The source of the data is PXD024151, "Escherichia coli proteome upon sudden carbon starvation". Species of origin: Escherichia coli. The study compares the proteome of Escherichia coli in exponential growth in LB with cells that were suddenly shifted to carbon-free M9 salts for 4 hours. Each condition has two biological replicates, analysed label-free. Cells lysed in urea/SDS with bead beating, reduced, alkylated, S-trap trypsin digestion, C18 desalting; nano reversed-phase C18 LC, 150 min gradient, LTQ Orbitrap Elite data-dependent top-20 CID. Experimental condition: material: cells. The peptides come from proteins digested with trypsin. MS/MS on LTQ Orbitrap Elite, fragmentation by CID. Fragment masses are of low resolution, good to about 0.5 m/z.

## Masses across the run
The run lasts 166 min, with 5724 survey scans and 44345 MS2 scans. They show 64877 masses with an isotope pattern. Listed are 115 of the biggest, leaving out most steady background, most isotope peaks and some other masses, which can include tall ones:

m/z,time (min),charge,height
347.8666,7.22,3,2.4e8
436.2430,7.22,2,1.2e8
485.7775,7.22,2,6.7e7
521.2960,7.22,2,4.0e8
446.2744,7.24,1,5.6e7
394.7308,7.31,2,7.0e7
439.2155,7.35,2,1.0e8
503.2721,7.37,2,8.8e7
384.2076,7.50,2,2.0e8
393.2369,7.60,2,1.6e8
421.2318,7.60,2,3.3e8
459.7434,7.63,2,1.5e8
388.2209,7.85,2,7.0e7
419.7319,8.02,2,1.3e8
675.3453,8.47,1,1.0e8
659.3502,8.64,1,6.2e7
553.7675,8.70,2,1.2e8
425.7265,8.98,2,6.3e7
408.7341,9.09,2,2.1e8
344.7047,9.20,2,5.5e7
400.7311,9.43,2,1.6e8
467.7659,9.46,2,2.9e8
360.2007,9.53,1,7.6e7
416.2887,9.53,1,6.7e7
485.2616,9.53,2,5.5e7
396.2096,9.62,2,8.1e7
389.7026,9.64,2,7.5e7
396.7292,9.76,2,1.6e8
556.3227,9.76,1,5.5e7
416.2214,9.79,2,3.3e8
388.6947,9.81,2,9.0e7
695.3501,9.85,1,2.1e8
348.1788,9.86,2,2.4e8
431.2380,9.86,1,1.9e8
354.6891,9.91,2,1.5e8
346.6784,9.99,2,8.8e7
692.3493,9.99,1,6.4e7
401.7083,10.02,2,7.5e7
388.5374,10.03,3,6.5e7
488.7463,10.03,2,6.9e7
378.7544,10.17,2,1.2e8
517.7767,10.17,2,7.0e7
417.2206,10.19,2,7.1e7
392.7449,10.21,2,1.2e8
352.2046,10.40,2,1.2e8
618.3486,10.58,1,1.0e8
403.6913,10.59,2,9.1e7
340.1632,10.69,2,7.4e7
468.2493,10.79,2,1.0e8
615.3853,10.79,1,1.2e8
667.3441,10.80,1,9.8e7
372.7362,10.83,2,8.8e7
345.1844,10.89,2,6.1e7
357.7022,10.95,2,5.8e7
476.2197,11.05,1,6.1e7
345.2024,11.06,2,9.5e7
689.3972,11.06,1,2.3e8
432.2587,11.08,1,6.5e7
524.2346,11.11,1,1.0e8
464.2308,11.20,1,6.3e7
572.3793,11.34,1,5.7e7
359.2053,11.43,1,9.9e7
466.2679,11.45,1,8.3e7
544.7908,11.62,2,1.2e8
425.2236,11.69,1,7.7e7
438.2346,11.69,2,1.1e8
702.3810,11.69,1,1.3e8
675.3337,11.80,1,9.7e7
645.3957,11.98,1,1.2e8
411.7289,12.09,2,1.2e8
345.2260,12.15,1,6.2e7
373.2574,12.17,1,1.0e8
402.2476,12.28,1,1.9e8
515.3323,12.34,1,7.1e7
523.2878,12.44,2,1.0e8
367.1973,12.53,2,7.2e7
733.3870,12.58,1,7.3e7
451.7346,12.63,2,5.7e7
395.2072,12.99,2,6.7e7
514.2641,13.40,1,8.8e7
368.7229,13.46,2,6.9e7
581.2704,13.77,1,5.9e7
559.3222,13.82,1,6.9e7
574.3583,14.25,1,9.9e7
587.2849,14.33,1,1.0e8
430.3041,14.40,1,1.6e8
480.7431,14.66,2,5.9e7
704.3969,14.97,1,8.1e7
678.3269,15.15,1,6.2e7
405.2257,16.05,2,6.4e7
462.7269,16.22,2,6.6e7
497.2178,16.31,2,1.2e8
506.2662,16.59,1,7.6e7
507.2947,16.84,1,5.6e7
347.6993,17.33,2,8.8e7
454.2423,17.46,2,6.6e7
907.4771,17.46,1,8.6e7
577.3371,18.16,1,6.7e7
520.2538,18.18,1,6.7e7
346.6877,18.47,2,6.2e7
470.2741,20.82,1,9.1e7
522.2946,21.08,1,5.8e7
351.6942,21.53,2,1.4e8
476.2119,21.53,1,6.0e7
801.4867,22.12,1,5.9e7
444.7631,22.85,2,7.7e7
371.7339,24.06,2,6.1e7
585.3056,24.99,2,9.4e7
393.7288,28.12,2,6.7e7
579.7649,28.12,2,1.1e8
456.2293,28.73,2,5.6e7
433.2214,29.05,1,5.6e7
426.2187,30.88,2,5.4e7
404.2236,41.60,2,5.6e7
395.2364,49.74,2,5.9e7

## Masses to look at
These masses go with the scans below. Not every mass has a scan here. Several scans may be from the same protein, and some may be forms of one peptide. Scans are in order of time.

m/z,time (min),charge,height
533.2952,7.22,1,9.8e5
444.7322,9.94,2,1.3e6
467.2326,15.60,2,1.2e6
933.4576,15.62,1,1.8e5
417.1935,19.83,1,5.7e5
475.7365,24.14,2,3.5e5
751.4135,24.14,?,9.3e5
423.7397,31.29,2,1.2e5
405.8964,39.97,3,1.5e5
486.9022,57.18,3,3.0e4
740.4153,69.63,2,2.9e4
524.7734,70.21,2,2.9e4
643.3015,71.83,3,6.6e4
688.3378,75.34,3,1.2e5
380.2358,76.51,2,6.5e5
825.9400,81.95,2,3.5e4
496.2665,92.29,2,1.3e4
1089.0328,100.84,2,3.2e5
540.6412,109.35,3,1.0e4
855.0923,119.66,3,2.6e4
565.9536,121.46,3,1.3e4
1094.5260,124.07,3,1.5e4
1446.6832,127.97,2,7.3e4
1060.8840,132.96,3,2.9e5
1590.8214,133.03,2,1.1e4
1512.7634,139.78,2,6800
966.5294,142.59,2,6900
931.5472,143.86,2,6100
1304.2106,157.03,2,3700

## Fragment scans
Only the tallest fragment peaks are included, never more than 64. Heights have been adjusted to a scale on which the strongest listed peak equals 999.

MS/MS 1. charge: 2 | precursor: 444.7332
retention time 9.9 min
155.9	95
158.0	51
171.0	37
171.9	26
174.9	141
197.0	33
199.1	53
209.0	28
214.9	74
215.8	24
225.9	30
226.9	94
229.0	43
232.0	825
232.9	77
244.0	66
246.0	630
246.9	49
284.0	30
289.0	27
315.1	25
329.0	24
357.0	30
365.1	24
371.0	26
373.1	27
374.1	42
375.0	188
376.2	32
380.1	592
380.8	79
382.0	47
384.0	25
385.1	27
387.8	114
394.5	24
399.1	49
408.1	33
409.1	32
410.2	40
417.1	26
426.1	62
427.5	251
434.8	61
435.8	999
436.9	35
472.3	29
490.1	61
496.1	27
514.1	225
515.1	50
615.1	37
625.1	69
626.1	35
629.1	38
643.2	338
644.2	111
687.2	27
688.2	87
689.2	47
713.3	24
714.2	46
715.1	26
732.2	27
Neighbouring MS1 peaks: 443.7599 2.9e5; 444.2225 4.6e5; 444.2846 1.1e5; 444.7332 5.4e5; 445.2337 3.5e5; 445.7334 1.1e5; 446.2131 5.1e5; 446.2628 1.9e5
ID: ELRDEAR
Probability correct: 0.95
Lower-ranked matches: none found
Source protein: Long-chain-fatty-acid--CoA ligase (fadD, Q8XDR6)
Explained peaks: 174.9 [y1], 246.0 [y2], 375.0 [y3], 490.1 [y4], 380.1 [y6++], 399.1 [b3], 514.1 [b4], 643.2 [b5], 714.2 [b6], 229.0 [y2-NH3], 357.0 [y3-H2O], 629.1 [y5-NH3], 496.1 [b4-H2O], 214.9 [a2], 435.8 [precursor-H2O++], 376.2 [y3 iso1], 515.1 [b4 iso1], 644.2 [b5 iso1], 715.1 [b6 iso1]

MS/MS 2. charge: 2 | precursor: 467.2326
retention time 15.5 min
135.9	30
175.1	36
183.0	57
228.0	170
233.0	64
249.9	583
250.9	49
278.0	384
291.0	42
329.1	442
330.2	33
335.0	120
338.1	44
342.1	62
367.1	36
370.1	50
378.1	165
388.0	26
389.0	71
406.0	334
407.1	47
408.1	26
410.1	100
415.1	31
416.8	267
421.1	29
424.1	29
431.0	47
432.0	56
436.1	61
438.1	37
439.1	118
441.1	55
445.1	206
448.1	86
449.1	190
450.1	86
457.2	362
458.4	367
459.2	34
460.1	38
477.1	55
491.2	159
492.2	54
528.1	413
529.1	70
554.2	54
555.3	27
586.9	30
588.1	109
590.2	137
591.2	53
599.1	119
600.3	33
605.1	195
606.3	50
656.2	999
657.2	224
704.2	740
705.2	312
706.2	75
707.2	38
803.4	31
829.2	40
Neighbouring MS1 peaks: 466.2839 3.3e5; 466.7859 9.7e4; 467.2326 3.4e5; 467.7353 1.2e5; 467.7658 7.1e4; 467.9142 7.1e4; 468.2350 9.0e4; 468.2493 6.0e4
ID: NYGAAQPGR
Probability correct: 0.99
Lower-ranked matches: none found
Source protein: UPF0441 protein YgiB (ygiB, Q8XBP4)
Explained peaks: 175.1 [y1], 329.1 [y3], 457.2 [y4], 528.1 [y5], 599.1 [y6], 656.2 [y7], 410.1 [y8++], 278.0 [b2], 335.0 [b3], 406.0 [b4], 477.1 [b5], 605.1 [b6], 439.1 [y4-H2O], 388.0 [b4-H2O], 389.0 [b4-NH3], 460.1 [b5-NH3], 588.1 [b6-NH3], 249.9 [a2], 449.1 [a5], 458.4 [precursor-H2O++], 135.9 [Imm-Y], 407.1 [b4 iso1], 529.1 [y5 iso1], 600.3 [y6 iso1], 606.3 [b6 iso1], 657.2 [y7 iso1]

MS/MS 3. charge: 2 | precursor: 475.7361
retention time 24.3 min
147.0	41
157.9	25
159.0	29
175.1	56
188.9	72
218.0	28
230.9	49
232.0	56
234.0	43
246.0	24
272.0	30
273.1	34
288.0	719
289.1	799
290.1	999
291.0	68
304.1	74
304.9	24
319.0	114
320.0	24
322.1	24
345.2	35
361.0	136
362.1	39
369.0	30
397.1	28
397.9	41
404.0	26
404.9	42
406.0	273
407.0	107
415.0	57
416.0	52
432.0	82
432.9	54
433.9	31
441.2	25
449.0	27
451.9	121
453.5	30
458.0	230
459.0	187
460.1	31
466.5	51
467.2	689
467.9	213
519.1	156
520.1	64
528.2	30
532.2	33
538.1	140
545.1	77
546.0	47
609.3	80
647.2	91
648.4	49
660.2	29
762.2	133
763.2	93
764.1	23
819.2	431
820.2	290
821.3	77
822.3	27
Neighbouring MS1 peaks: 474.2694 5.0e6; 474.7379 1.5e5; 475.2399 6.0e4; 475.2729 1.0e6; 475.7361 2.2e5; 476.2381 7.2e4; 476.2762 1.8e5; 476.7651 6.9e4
ID: MGDQLSTAK
Probability correct: 0.99
Lower-ranked matches: none found
Source protein: Long-chain-fatty-acid--CoA ligase (fadD, Q8XDR6)
Explained peaks: 147.0 [y1], 218.0 [y2], 319.0 [y3], 406.0 [y4], 519.1 [y5], 647.2 [y6], 762.2 [y7], 819.2 [y8], 188.9 [b2], 304.1 [b3], 432.0 [b4], 545.1 [b5], 415.0 [b4-NH3], 404.0 [a4], 520.1 [y5 iso1], 820.2 [y8 iso1]

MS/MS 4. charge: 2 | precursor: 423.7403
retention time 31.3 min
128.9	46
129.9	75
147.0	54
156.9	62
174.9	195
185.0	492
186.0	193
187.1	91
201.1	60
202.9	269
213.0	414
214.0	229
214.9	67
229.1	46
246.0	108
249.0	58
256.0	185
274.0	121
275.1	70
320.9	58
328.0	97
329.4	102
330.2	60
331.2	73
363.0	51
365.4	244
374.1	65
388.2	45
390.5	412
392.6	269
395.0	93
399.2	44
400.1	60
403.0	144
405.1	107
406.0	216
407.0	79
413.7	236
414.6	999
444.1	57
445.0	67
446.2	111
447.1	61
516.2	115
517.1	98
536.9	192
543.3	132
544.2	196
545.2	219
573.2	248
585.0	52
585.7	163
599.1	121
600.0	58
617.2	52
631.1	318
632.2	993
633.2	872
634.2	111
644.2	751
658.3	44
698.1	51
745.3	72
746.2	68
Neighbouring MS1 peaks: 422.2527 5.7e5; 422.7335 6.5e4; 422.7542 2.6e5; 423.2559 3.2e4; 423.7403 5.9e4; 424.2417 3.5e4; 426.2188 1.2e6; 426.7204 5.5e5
ID: TTAGLEVR
Probability correct: 0.99
Lower-ranked matches: none found
Source protein: 1,4-alpha-glucan branching enzyme GlgB (glgB, Q8X6X6)
Explained peaks: 403.0 [y3], 516.2 [y4], 644.2 [y6], 745.3 [y7], 202.9 [b2], 444.1 [b5], 156.9 [y1-H2O], 185.0 [b2-H2O], 256.0 [b3-H2O], 246.0 [a3], 545.2 [a6], 174.9 [y1 or a2], 274.0 [b3 or y2], 573.2 [y5 or b6], 414.6 [precursor-H2O++]

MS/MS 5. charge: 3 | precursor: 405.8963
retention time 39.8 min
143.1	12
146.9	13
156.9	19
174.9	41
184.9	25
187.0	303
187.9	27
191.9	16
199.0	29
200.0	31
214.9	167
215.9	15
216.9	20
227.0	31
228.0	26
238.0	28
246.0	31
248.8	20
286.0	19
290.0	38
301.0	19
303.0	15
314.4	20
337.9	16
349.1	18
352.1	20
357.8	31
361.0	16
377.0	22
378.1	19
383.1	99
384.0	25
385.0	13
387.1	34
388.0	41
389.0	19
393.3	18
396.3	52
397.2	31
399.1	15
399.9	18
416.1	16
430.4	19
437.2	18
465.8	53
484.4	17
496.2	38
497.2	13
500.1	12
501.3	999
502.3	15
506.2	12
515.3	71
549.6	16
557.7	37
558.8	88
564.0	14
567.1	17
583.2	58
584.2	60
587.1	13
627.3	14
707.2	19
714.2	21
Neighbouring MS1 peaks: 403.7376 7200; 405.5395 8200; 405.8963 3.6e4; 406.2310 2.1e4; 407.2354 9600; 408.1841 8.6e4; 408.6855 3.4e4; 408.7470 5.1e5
ID: VVLGQC[+57.0215]GINVR as its M+1 isotope
Probability correct: 0.50
Lower-ranked matches: something unlisted 0.50
Source protein: DNA 3'-5' helicase (Z5902, Q8XC70), if the peptide is right
Explained peaks: 174.9 [y1], 388.0 [y3], 501.3 [y4], 199.0 [b2], 714.2 [b7], 357.8 [b7++], 502.3 [y4 iso1]

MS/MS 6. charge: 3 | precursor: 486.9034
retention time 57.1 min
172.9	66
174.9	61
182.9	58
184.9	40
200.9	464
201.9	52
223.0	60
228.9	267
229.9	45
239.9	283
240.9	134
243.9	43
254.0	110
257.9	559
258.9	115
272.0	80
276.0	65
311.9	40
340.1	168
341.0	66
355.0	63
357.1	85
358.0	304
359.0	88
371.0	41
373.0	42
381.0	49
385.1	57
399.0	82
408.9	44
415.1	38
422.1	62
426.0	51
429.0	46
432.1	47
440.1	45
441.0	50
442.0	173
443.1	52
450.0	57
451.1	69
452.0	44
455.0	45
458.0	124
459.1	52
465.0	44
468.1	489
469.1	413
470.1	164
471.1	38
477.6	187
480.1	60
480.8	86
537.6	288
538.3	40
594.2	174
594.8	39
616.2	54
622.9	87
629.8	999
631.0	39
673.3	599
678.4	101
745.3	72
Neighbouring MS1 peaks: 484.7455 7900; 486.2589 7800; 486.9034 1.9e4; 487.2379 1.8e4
ID: no peptide assigned

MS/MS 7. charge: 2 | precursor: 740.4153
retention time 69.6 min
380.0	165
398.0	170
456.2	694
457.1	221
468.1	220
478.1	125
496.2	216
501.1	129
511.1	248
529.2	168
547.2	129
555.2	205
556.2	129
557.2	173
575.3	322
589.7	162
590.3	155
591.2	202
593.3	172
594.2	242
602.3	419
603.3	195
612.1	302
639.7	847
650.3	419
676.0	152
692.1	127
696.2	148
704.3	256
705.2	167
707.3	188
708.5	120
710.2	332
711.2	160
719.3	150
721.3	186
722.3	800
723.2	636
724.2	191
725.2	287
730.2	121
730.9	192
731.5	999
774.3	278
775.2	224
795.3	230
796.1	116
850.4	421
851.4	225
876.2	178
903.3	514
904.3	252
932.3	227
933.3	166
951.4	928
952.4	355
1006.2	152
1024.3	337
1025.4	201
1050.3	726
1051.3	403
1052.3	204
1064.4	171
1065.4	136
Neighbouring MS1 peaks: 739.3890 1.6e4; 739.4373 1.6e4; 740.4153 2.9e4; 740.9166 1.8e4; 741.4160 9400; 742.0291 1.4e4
ID: EGTQLTISGHPVLK
Probability correct: 0.99
Lower-ranked matches: none found
Source protein: Murein tetrapeptide carboxypeptidase (ldcA, Q8XDJ8)
Explained peaks: 456.2 [y4], 593.3 [y5], 650.3 [y6], 850.4 [y8], 951.4 [y9], 1064.4 [y10], 676.0 [y13++], 529.2 [b5], 1024.3 [b10], 575.3 [y5-H2O], 719.3 [y7-H2O], 398.0 [b4-H2O], 511.1 [b5-H2O], 612.1 [b6-H2O], 725.2 [b7-H2O], 501.1 [a5], 731.5 [precursor-H2O++], 457.1 [y4 iso1], 851.4 [y8 iso1], 952.4 [y9 iso1], 1025.4 [b10 iso1], 1065.4 [y10 iso1]

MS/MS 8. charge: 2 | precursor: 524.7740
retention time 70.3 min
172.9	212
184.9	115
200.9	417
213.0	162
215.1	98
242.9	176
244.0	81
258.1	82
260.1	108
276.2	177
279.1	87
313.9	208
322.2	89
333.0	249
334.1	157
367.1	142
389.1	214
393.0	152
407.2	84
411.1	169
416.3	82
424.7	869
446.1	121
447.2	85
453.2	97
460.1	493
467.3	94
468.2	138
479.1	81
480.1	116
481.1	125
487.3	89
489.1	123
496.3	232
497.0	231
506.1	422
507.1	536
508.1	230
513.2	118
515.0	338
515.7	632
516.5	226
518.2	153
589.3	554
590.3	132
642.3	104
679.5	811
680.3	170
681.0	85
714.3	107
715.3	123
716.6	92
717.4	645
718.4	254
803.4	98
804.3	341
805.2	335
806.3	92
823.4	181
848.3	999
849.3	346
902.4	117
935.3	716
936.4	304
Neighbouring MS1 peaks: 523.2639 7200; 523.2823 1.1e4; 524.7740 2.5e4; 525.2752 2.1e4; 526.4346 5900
ID: ISMQEALEK
Probability correct: 0.99
Lower-ranked matches: none found
Source protein: Flagellar biosynthetic protein FliP (fliP, P0AC06)
Explained peaks: 276.2 [y2], 389.1 [y3], 460.1 [y4], 589.3 [y5], 717.4 [y6], 848.3 [y7], 424.7 [y7++], 935.3 [y8], 468.2 [y8++], 200.9 [b2], 902.4 [b8], 515.7 [precursor-H2O++], 590.3 [y5 iso1], 718.4 [y6 iso1], 849.3 [y7 iso1], 936.4 [y8 iso1]

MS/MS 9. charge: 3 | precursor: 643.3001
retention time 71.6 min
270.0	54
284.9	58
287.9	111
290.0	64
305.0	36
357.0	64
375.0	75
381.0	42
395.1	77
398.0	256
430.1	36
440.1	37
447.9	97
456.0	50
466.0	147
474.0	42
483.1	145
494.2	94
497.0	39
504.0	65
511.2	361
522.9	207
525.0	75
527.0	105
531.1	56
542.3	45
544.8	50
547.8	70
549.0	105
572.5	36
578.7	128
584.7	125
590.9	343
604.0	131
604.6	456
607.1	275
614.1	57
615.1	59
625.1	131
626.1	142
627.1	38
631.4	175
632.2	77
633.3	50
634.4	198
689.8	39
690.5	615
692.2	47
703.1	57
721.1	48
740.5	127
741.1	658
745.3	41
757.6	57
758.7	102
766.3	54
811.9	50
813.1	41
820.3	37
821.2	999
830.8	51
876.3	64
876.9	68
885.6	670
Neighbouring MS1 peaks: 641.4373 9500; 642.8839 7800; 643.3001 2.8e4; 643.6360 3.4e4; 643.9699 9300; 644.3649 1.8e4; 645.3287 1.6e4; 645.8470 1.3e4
ID: SAEC[+57.0215]TTAYNNALKEAER
Probability correct: 0.99
Lower-ranked matches: none found
Source protein: UPF0441 protein YgiB (ygiB, Q8XBP4)
Explained peaks: 375.0 [y3], 504.0 [y4], 745.3 [y6], 466.0 [y8++], 522.9 [y9++], 604.6 [y10++], 690.5 [y12++], 741.1 [y13++], 494.2 [y13+++], 821.2 [y14++], 885.6 [y15++], 590.9 [y15+++], 287.9 [b3], 447.9 [b4], 549.0 [b5], 721.1 [b7], 357.0 [y3-H2O], 270.0 [b3-H2O], 703.1 [b7-H2O]

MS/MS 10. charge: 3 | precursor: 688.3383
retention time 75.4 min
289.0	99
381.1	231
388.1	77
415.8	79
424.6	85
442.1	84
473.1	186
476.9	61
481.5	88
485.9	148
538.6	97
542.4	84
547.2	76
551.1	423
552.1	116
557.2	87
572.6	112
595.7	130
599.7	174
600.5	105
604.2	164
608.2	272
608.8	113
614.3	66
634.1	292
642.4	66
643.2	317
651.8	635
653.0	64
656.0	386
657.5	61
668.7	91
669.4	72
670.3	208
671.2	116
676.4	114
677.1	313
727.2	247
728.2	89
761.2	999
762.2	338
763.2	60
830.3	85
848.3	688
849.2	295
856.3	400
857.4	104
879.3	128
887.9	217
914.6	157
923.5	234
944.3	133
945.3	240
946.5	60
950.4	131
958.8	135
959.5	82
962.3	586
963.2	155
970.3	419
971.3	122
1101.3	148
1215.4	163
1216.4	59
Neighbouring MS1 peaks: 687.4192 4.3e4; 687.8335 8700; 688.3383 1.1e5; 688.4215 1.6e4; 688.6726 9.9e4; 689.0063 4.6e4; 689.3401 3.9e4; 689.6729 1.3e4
ID: RIVIGWMDMWESPMPSK
Probability correct: 0.60
Lower-ranked matches: something unlisted 0.40
Source protein: Sucrose-6-phosphate hydrolase (AU473_10150, A0AAN1E2M3), if the peptide is right
Explained peaks: 388.1 [y7++], 481.5 [y8++], 547.2 [y9++], 604.2 [y10++], 848.3 [y14++], 856.3 [b7], 958.8 [b16++], 857.4 [b7 iso1]

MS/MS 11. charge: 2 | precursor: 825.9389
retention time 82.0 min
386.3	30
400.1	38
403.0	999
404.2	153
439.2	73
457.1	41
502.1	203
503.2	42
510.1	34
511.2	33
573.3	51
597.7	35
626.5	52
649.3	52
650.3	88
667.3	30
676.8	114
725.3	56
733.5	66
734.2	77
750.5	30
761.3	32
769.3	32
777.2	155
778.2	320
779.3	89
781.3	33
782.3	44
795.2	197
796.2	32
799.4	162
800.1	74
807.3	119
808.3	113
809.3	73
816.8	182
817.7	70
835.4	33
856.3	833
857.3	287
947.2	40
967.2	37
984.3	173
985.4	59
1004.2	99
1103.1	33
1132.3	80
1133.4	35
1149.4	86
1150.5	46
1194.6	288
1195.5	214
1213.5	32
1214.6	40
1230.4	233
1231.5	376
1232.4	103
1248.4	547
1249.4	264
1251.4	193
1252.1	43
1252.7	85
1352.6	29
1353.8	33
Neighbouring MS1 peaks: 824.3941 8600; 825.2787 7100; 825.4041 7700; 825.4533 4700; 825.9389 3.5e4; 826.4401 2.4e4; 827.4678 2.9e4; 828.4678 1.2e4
ID: LANTGPLQGPEAVPMR
Probability correct: 0.99
Lower-ranked matches: none found
Source protein: Flagellar biosynthetic protein FliP (fliP, P0AC06)
Explained peaks: 403.0 [y3], 502.1 [y4], 573.3 [y5], 799.4 [y7], 856.3 [y8], 984.3 [y9], 1194.6 [y11], 597.7 [y11++], 1251.4 [y12], 1352.6 [y13], 676.8 [y13++], 769.3 [y15++], 400.1 [b4], 457.1 [b5], 667.3 [b7], 795.2 [b8], 1149.4 [b12], 1248.4 [b13], 781.3 [y7-H2O], 782.3 [y7-NH3], 967.2 [y9-NH3], 439.2 [b5-H2O], 649.3 [b7-H2O], 650.3 [b7-NH3], 777.2 [b8-H2O], 778.2 [b8-NH3], 835.4 [b9-NH3], 1132.3 [b12-NH3], 1230.4 [b13-H2O], 1231.5 [b13-NH3], 816.8 [precursor-H2O++], 404.2 [y3 iso1], 503.2 [y4 iso1], 779.3 [b8-NH3 iso1], 796.2 [b8 iso1], 857.3 [y8 iso1], 985.4 [y9 iso1], 1133.4 [b12-NH3 iso1], 1150.5 [b12 iso1], 1195.5 [y11 iso1], 1232.4 [b13-NH3 iso1], 1249.4 [b13 iso1]

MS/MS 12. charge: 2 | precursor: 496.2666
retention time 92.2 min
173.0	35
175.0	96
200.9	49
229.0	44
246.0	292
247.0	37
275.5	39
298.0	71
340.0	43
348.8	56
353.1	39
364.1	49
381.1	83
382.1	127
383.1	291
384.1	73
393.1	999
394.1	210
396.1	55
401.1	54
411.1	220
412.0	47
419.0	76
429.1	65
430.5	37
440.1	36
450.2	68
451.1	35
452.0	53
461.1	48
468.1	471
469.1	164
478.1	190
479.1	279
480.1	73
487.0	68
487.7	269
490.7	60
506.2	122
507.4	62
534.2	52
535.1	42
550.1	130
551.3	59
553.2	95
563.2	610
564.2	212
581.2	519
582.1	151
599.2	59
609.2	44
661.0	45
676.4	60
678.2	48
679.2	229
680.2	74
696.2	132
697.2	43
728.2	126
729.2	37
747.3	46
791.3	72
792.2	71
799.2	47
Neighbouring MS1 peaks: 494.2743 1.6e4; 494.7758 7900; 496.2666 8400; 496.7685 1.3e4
ID: EADLGLFAR
Probability correct: 0.99
Lower-ranked matches: none found
Source protein: Flagellar biosynthetic protein FliP (fliP, P0AC06)
Explained peaks: 175.0 [y1], 246.0 [y2], 393.1 [y3], 506.2 [y4], 563.2 [y5], 676.4 [y6], 791.3 [y7], 200.9 [b2], 429.1 [b4], 599.2 [b6], 298.0 [b3-H2O], 411.1 [b4-H2O], 468.1 [b5-H2O], 581.2 [b6-H2O], 173.0 [a2], 394.1 [y3 iso1], 412.0 [b4-H2O iso1], 469.1 [b5-H2O iso1], 564.2 [y5 iso1], 582.1 [b6-H2O iso1]

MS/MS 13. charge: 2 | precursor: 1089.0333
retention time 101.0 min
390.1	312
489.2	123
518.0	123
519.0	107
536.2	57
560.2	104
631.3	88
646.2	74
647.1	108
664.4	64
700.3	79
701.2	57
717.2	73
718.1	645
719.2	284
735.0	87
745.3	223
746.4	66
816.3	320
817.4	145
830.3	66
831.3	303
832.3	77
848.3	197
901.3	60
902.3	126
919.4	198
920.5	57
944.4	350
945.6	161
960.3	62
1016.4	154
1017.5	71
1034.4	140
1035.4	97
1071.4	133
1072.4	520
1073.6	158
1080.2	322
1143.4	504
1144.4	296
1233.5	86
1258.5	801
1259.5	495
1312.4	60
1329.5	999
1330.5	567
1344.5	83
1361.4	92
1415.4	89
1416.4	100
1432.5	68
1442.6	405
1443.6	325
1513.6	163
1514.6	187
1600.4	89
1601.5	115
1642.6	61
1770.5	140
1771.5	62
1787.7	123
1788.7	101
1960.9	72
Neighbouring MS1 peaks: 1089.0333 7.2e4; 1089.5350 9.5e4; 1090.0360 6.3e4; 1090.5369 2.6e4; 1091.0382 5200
ID: QEYDQALADAQQANAAVTAAK
Probability correct: 0.99
Lower-ranked matches: none found
Source protein: Multidrug efflux pump subunit AcrA (acrA, P0AE07)
Explained peaks: 390.1 [y4], 489.2 [y5], 560.2 [y6], 631.3 [y7], 745.3 [y8], 816.3 [y9], 944.4 [y10], 1072.4 [y11], 1143.4 [y12], 1258.5 [y13], 1329.5 [y14], 1442.6 [y15], 1513.6 [y16], 960.3 [y19++], 536.2 [b4], 735.0 [b6], 848.3 [b7], 919.4 [b8], 1034.4 [b9], 1233.5 [b11], 1361.4 [b12], 1432.5 [b13], 1787.7 [b17], 1312.4 [y14-NH3], 518.0 [b4-H2O], 646.2 [b5-H2O], 647.1 [b5-NH3], 717.2 [b6-H2O], 718.1 [b6-NH3], 830.3 [b7-H2O], 831.3 [b7-NH3], 901.3 [b8-H2O], 902.3 [b8-NH3], 1344.5 [b12-NH3], 1415.4 [b13-NH3], 1080.2 [precursor-H2O++], 719.2 [b6-NH3 iso1], 746.4 [y8 iso1], 817.4 [y9 iso1], 832.3 [b7-NH3 iso1], 920.5 [b8 iso1], 1035.4 [b9 iso1], 1073.6 [y11 iso1], 1144.4 [y12 iso1], 1259.5 [y13 iso1], 1330.5 [y14 iso1], 1443.6 [y15 iso1], 1514.6 [y16 iso1], 1788.7 [b17 iso1]

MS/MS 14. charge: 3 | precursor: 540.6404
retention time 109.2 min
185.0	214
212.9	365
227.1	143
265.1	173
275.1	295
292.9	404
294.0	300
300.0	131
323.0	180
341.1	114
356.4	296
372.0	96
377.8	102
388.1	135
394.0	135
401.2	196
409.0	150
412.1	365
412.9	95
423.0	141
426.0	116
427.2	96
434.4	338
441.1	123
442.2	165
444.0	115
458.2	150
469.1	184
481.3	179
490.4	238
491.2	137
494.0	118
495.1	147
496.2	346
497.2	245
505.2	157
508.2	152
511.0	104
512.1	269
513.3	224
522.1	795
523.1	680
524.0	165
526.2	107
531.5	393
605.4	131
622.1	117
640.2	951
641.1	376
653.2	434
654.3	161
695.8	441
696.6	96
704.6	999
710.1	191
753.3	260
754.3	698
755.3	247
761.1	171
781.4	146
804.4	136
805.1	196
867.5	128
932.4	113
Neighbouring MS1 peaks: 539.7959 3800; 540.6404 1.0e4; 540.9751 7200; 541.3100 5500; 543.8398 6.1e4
ID: [+26.0157]-VSQALDILTYTNKK
Probability correct: 0.85
Lower-ranked matches: something unlisted 0.15
Source protein: Large ribosomal subunit protein uL22 (rplV, P61177)
Explained peaks: 275.1 [y2], 653.2 [y5], 754.3 [y6], 867.5 [y7], 434.4 [y7++], 704.6 [y12++], 341.1 [b3], 412.1 [b4], 753.3 [b7], 508.2 [b5-NH3], 185.0 [a2], 640.2 [b6 or y11++], 412.9 [b4 iso1], 654.3 [y5 iso1], 755.3 [y6 iso1]

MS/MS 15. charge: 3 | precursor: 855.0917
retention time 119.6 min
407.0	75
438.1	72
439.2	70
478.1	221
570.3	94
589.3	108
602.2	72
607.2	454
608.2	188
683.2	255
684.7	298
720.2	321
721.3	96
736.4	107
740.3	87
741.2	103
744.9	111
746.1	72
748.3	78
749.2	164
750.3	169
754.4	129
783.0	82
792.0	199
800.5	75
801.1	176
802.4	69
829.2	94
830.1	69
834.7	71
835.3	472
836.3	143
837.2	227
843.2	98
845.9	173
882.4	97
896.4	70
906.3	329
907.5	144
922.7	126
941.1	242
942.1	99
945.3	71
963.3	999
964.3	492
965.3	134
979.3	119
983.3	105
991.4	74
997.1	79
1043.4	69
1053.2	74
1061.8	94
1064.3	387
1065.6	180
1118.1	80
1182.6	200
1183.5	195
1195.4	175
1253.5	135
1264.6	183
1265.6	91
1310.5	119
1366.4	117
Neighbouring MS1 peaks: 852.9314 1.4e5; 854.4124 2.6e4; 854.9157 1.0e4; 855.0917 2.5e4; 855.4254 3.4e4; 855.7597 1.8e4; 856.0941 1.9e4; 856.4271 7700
ID: AQLQEIAQTKAADMTGADIEAMTR
Probability correct: 0.99
Lower-ranked matches: none found
Source protein: Large ribosomal subunit protein uL11 (rplK, P0A7J9)
Explained peaks: 407.0 [y3], 478.1 [y4], 607.2 [y5], 720.2 [y6], 835.3 [y7], 906.3 [y8], 963.3 [y9], 1064.3 [y10], 1195.4 [y11], 1310.5 [y12], 941.1 [y18++], 1061.8 [y20++], 570.3 [b5], 683.2 [b6], 754.4 [b7], 882.4 [b8], 983.3 [b9], 1253.5 [b12], 684.7 [b13++], 750.3 [b14++], 829.2 [b16++], 922.7 [b18++], 1043.4 [b20++], 945.3 [y9-H2O], 896.4 [y17-H2O++], 792.0 [b15-H2O++], 1182.6 [y22++ or b11], 608.2 [y5 iso1], 721.3 [y6 iso1], 836.3 [y7 iso1], 907.5 [y8 iso1], 964.3 [y9 iso1]

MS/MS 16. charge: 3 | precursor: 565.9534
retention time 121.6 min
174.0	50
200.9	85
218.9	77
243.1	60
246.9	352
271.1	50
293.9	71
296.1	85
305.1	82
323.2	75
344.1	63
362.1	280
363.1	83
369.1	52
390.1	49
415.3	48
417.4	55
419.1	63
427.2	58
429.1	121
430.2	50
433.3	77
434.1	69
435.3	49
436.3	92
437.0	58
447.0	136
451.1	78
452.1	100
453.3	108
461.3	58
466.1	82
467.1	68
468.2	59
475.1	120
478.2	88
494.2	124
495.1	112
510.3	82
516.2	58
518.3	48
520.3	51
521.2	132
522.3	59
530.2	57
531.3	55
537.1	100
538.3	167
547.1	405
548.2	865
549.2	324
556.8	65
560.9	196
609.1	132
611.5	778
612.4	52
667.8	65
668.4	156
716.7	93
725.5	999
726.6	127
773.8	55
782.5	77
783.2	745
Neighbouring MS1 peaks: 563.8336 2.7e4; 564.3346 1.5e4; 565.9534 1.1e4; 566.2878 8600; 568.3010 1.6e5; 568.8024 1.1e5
ID: MDDLTAQALKDFTAR
Probability correct: 0.99
Lower-ranked matches: none found
Source protein: Protein Syd (syd, Q8X6T2)
Explained peaks: 494.2 [y4], 609.1 [y5], 305.1 [y5++], 461.3 [y8++], 560.9 [y10++], 611.5 [y11++], 668.4 [y12++], 725.5 [y13++], 783.2 [y14++], 246.9 [b2], 362.1 [b3], 475.1 [b4], 344.1 [b3-H2O], 218.9 [a2], 548.2 [a5], 363.1 [b3 iso1]

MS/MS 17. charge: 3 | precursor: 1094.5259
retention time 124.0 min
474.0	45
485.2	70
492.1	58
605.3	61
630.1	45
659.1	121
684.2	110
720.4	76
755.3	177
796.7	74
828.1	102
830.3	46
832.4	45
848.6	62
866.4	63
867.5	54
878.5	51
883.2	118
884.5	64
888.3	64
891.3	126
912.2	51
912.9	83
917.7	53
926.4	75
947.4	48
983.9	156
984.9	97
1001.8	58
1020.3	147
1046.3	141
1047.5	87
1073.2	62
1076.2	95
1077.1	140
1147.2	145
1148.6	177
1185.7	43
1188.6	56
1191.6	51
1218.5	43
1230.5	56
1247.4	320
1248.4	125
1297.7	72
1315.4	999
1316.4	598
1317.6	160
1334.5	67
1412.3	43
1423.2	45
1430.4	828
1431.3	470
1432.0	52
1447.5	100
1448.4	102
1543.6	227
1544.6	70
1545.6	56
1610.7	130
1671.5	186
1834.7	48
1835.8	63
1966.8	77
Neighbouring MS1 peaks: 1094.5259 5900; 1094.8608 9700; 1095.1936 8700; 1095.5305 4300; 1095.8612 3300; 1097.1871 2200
ID: NFKEGSDIEAGVSLYQIDPATYQATYDSAK
Probability correct: 0.99
Lower-ranked matches: none found
Source protein: Multidrug efflux pump subunit AcrA (acrA, P0AE07)
Explained peaks: 684.2 [y6], 755.3 [y7], 883.2 [y8], 1046.3 [y9], 1147.2 [y10], 1218.5 [y11], 1315.4 [y12], 1430.4 [y13], 1543.6 [y14], 1671.5 [y15], 1834.7 [y16], 891.3 [b8], 1020.3 [b9], 1148.6 [b11], 1247.4 [b12], 1334.5 [b13], 1447.5 [b14], 1610.7 [b15], 926.4 [b17++], 1966.8 [b18], 983.9 [b18++], 1230.5 [b12-NH3], 796.7 [b15-H2O++], 1047.5 [y9 iso1], 1248.4 [b12 iso1], 1316.4 [y12 iso1], 1431.3 [y13 iso1], 1448.4 [b14 iso1], 1544.6 [y14 iso1], 1835.8 [y16 iso1]

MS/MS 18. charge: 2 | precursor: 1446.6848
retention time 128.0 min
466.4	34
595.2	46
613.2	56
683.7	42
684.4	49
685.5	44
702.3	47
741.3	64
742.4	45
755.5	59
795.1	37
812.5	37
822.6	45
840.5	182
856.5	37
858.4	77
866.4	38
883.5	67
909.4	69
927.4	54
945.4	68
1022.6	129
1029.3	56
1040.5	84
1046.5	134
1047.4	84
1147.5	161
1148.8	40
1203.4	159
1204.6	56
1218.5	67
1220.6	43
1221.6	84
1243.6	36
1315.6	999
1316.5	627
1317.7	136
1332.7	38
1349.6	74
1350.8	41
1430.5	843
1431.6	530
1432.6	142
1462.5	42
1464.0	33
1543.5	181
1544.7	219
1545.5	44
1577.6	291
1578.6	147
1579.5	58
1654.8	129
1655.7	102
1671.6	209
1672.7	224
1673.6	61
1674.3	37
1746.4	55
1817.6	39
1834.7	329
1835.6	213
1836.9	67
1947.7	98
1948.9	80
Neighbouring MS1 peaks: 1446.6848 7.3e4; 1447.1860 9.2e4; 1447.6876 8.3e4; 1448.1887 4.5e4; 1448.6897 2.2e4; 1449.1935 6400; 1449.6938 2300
Relative to scan 17, this peptide measures about 389.20 Da lighter. Shared peaks include scan 17's y9, y10, y11, y12, y13, y14, y15 and y16. Shifted by that mass: scan 17's b12 to 858.4 (b9 here), b13 to 945.4 (b10 here), b15 to 1221.6 (b12 here), b18 to 1577.6 (b15 here).
ID: EGSDIEAGVSLYQIDPATYQATYDSAK
Probability correct: 0.99
Lower-ranked matches: none found
Source protein: Multidrug efflux pump subunit AcrA (acrA, P0AE07)
Explained peaks: 883.5 [y8], 1046.5 [y9], 1147.5 [y10], 1218.5 [y11], 1315.6 [y12], 1430.5 [y13], 1543.5 [y14], 1671.6 [y15], 1834.7 [y16], 1947.7 [y17], 702.3 [b7], 858.4 [b9], 945.4 [b10], 1221.6 [b12], 1349.6 [b13], 1462.5 [b14], 1577.6 [b15], 866.4 [y8-NH3], 1654.8 [y15-NH3], 1817.6 [y16-NH3], 1243.6 [y23-H2O++], 613.2 [b6-H2O], 741.3 [b8-H2O], 927.4 [b10-H2O], 1203.4 [b12-H2O], 1047.4 [y9 iso1], 1204.6 [b12-H2O iso1], 1316.5 [y12 iso1], 1350.8 [b13 iso1], 1431.6 [y13 iso1], 1578.6 [b15 iso1], 1655.7 [y15-NH3 iso1], 1672.7 [y15 iso1], 1835.6 [y16 iso1], 1948.9 [y17 iso1]

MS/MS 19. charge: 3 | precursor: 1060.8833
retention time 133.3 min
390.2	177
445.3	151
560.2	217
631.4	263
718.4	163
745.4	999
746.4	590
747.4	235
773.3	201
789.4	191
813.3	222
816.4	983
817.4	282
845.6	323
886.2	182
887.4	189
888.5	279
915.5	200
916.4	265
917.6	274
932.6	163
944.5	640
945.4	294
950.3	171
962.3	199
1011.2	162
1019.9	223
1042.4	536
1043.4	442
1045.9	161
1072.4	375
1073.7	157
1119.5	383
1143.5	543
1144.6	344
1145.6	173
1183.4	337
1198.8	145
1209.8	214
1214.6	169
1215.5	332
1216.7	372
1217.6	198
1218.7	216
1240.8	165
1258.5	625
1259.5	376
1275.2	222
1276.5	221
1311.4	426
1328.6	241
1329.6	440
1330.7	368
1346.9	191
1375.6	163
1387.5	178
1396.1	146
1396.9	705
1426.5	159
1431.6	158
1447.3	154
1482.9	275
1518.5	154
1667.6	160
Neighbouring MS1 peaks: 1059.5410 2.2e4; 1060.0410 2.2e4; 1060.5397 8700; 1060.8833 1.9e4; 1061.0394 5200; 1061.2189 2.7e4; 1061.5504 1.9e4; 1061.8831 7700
Relative to scan 13, this peptide measures about 1003.58 Da heavier. The peaks in common include scan 13's y6, y8, y9, y10, y11, y12, y13 and y14.
ID: LLGTQYISKQEYDQALADAQQANAAVTAAK
Probability correct: 0.90
Lower-ranked matches: none found
Source protein: Multidrug efflux pump subunit AcrA (acrA, P0AE07)
Explained peaks: 390.2 [y4], 560.2 [y6], 745.4 [y8], 816.4 [y9], 944.5 [y10], 1072.4 [y11], 1143.5 [y12], 1258.5 [y13], 1329.6 [y14], 789.4 [b7], 962.3 [b17++], 1019.9 [b18++], 1119.5 [b20++], 1183.4 [b21++], 1218.7 [b22++], 1311.4 [b24++], 1346.9 [b25++], 1396.1 [b26++], 917.6 [b16-H2O++], 1045.9 [b19-H2O++], 631.4 [y7 or b11++], 746.4 [y8 iso1], 817.4 [y9 iso1], 945.4 [y10 iso1], 1144.6 [y12 iso1], 1259.5 [y13 iso1], 1330.7 [y14 iso1]

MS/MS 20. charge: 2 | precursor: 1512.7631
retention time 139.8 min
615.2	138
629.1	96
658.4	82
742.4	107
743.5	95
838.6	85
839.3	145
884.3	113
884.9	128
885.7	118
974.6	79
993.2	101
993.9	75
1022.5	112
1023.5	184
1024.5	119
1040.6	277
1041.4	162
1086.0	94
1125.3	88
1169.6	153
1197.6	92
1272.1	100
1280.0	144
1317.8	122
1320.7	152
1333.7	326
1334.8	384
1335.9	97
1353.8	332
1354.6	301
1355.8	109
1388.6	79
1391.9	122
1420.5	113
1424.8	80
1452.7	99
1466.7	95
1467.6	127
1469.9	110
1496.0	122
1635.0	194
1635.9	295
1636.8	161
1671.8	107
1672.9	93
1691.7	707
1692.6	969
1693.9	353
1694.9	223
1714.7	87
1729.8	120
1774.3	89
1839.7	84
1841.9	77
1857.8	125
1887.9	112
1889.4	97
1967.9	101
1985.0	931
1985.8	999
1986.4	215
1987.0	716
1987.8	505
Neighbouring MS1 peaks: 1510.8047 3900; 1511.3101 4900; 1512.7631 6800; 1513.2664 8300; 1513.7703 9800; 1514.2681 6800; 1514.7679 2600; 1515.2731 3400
ID: LQVAAGMANPSPPVGPALGQQGVNIMEFCK
Probability correct: 0.90
Lower-ranked matches: none found
Source protein: Large ribosomal subunit protein uL11 (rplK, P0A7J9)
Explained peaks: 884.3 [y7], 1353.8 [y12], 1466.7 [y13], 1635.0 [y15], 1691.7 [y16], 1887.9 [y18], 1985.0 [y19], 993.2 [y19++], 742.4 [b8], 1333.7 [b14], 1671.8 [b18], 838.6 [b9-H2O], 839.3 [b9-NH3], 1469.9 [b16-H2O], 1022.5 [b11-H2O or y9-H2O], 1023.5 [b11-NH3 or y9-NH3], 1040.6 [b11 or y9], 1967.9 [b21-NH3 or y19-NH3], 1672.9 [b18 iso1]

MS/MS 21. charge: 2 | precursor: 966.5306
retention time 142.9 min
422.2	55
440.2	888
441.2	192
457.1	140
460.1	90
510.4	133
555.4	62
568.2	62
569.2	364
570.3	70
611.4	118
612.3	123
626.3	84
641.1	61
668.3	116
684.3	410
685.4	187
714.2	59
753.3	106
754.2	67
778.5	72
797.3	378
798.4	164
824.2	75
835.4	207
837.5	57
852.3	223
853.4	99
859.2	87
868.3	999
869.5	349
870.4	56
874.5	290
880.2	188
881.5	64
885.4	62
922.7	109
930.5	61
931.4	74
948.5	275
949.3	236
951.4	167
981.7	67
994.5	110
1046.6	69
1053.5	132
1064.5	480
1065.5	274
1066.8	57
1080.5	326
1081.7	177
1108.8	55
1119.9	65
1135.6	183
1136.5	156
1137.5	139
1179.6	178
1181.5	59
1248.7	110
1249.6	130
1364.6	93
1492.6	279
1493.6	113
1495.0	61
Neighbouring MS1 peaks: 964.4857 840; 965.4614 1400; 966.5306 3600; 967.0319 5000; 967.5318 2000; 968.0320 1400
ID: IAPDLDQVLVALDEPPAR
Probability correct: 0.99
Lower-ranked matches: none found
Source protein: Sensor protein KdpD (kdpD, P21865)
Explained peaks: 440.2 [y4], 569.2 [y5], 684.3 [y6], 797.3 [y7], 868.3 [y8], 1080.5 [y10], 1179.6 [y11], 874.5 [y16++], 753.3 [b7], 852.3 [b8], 1064.5 [b10], 1135.6 [b11], 1248.7 [b12], 1492.6 [b14], 422.2 [y4-H2O], 835.4 [b8-NH3], 948.5 [b9-NH3], 1046.6 [b10-H2O], 824.2 [a8], 441.2 [y4 iso1], 570.3 [y5 iso1], 685.4 [y6 iso1], 754.2 [b7 iso1], 798.4 [y7 iso1], 853.4 [b8 iso1], 869.5 [y8 iso1], 1065.5 [b10 iso1], 1081.7 [y10 iso1], 1136.5 [b11 iso1], 1493.6 [b14 iso1]

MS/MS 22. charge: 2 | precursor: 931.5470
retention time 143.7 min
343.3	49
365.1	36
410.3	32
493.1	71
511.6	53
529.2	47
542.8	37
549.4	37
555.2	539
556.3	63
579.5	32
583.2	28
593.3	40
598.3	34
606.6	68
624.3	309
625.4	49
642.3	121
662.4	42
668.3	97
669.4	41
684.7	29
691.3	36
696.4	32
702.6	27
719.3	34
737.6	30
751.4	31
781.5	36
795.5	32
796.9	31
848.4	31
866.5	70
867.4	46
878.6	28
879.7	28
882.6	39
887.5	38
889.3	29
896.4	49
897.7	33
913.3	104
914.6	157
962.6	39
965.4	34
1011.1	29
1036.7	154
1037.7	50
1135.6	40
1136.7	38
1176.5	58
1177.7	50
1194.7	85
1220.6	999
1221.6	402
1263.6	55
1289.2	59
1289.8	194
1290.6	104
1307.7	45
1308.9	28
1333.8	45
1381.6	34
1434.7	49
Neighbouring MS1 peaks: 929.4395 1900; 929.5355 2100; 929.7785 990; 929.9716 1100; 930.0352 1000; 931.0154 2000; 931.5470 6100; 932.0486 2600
ID: AGSVLTIPLQTLLPDAPR
Probability correct: 0.99
Lower-ranked matches: none found
Source protein: Probable L,D-transpeptidase YcfS (ycfS, P75954)
Explained peaks: 343.3 [y3], 555.2 [y5], 668.3 [y6], 781.5 [y7], 1220.6 [y11], 1333.8 [y12], 1434.7 [y13], 529.2 [b6], 642.3 [b7], 1194.7 [b12], 1307.7 [b13], 410.3 [b5-H2O], 624.3 [b7-H2O], 1289.8 [b13-H2O], 556.3 [y5 iso1], 625.4 [b7-H2O iso1], 669.4 [y6 iso1], 1221.6 [y11 iso1], 1290.6 [b13-H2O iso1], 1308.9 [b13 iso1]

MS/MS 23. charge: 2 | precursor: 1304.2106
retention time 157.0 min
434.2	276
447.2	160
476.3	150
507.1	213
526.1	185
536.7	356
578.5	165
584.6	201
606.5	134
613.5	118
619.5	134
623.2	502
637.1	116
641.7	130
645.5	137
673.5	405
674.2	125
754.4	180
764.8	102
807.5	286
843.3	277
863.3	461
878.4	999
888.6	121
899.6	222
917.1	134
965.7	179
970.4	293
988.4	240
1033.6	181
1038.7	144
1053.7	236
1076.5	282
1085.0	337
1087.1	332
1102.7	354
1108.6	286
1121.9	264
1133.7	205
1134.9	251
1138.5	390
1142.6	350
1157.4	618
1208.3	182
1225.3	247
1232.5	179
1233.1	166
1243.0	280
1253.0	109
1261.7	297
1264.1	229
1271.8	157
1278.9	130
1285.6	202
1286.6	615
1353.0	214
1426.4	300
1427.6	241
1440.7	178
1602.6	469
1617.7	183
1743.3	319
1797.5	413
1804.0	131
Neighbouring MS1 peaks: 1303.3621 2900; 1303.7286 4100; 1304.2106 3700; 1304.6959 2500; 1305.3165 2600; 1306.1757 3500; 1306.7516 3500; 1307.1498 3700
ID: unassigned

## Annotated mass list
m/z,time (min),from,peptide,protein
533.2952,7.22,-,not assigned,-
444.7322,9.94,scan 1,ELRDEAR,fadD
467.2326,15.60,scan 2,NYGAAQPGR,ygiB
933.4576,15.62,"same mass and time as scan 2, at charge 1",NYGAAQPGR,ygiB
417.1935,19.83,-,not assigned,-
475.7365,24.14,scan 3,MGDQLSTAK,fadD
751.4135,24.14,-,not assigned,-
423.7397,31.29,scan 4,TTAGLEVR,glgB
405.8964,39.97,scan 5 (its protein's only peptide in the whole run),VVLGQC[+57.0215]GINVR as its M+1 isotope (uncertain),"DNA 3'-5' helicase (Q8XC70), if the peptide is right (rests on one peptide)"
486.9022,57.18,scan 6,not assigned,-
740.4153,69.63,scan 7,EGTQLTISGHPVLK,ldcA
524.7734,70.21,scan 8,ISMQEALEK,fliP
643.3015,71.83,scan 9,SAEC[+57.0215]TTAYNNALKEAER,ygiB
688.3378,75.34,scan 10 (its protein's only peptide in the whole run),RIVIGWMDMWESPMPSK (uncertain),"Sucrose-6-phosphate hydrolase (A0AAN1E2M3), if the peptide is right (rests on one peptide)"
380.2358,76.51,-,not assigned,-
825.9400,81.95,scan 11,LANTGPLQGPEAVPMR,fliP
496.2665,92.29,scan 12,EADLGLFAR,fliP
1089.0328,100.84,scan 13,QEYDQALADAQQANAAVTAAK,acrA
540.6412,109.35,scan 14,[+26.0157]-VSQALDILTYTNKK,rplV
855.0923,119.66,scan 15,AQLQEIAQTKAADMTGADIEAMTR,rplK
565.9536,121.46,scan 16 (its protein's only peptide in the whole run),MDDLTAQALKDFTAR,syd (rests on one peptide)
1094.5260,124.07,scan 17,NFKEGSDIEAGVSLYQIDPATYQATYDSAK,acrA
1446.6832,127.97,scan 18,EGSDIEAGVSLYQIDPATYQATYDSAK,acrA
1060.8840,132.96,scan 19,LLGTQYISKQEYDQALADAQQANAAVTAAK,acrA
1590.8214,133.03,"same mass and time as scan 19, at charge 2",LLGTQYISKQEYDQALADAQQANAAVTAAK,acrA
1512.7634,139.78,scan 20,LQVAAGMANPSPPVGPALGQQGVNIMEFCK,rplK
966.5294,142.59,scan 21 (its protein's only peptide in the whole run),IAPDLDQVLVALDEPPAR,kdpD (rests on one peptide)
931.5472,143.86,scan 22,AGSVLTIPLQTLLPDAPR,ycfS
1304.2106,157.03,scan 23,not assigned,-

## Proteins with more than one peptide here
- Scans 1 and 3: 2 peptides of Long-chain-fatty-acid--CoA ligase (fadD, Q8XDR6). These scans cover residues 152-160 and 548-554 of its 561 residues.
- Scans 2 and 9: 2 peptides of UPF0441 protein YgiB (ygiB, Q8XBP4). These scans cover residues 61-77 and 167-175 of its 223 residues.
- Scans 8, 11 and 12: 3 peptides of Flagellar biosynthetic protein FliP (fliP, P0AC06). These scans cover residues 121-129 and 144-168 of its 245 residues.
- Scans 13, 17, 18 and 19: 4 peptides of Multidrug efflux pump subunit AcrA (acrA, P0AE07). These scans cover residues 80-109 and 132-161 of its 397 residues.
- Scans 15 and 20: 2 peptides of Large ribosomal subunit protein uL11 (rplK, P0A7J9). These scans cover residues 11-40 and 104-127 of its 142 residues.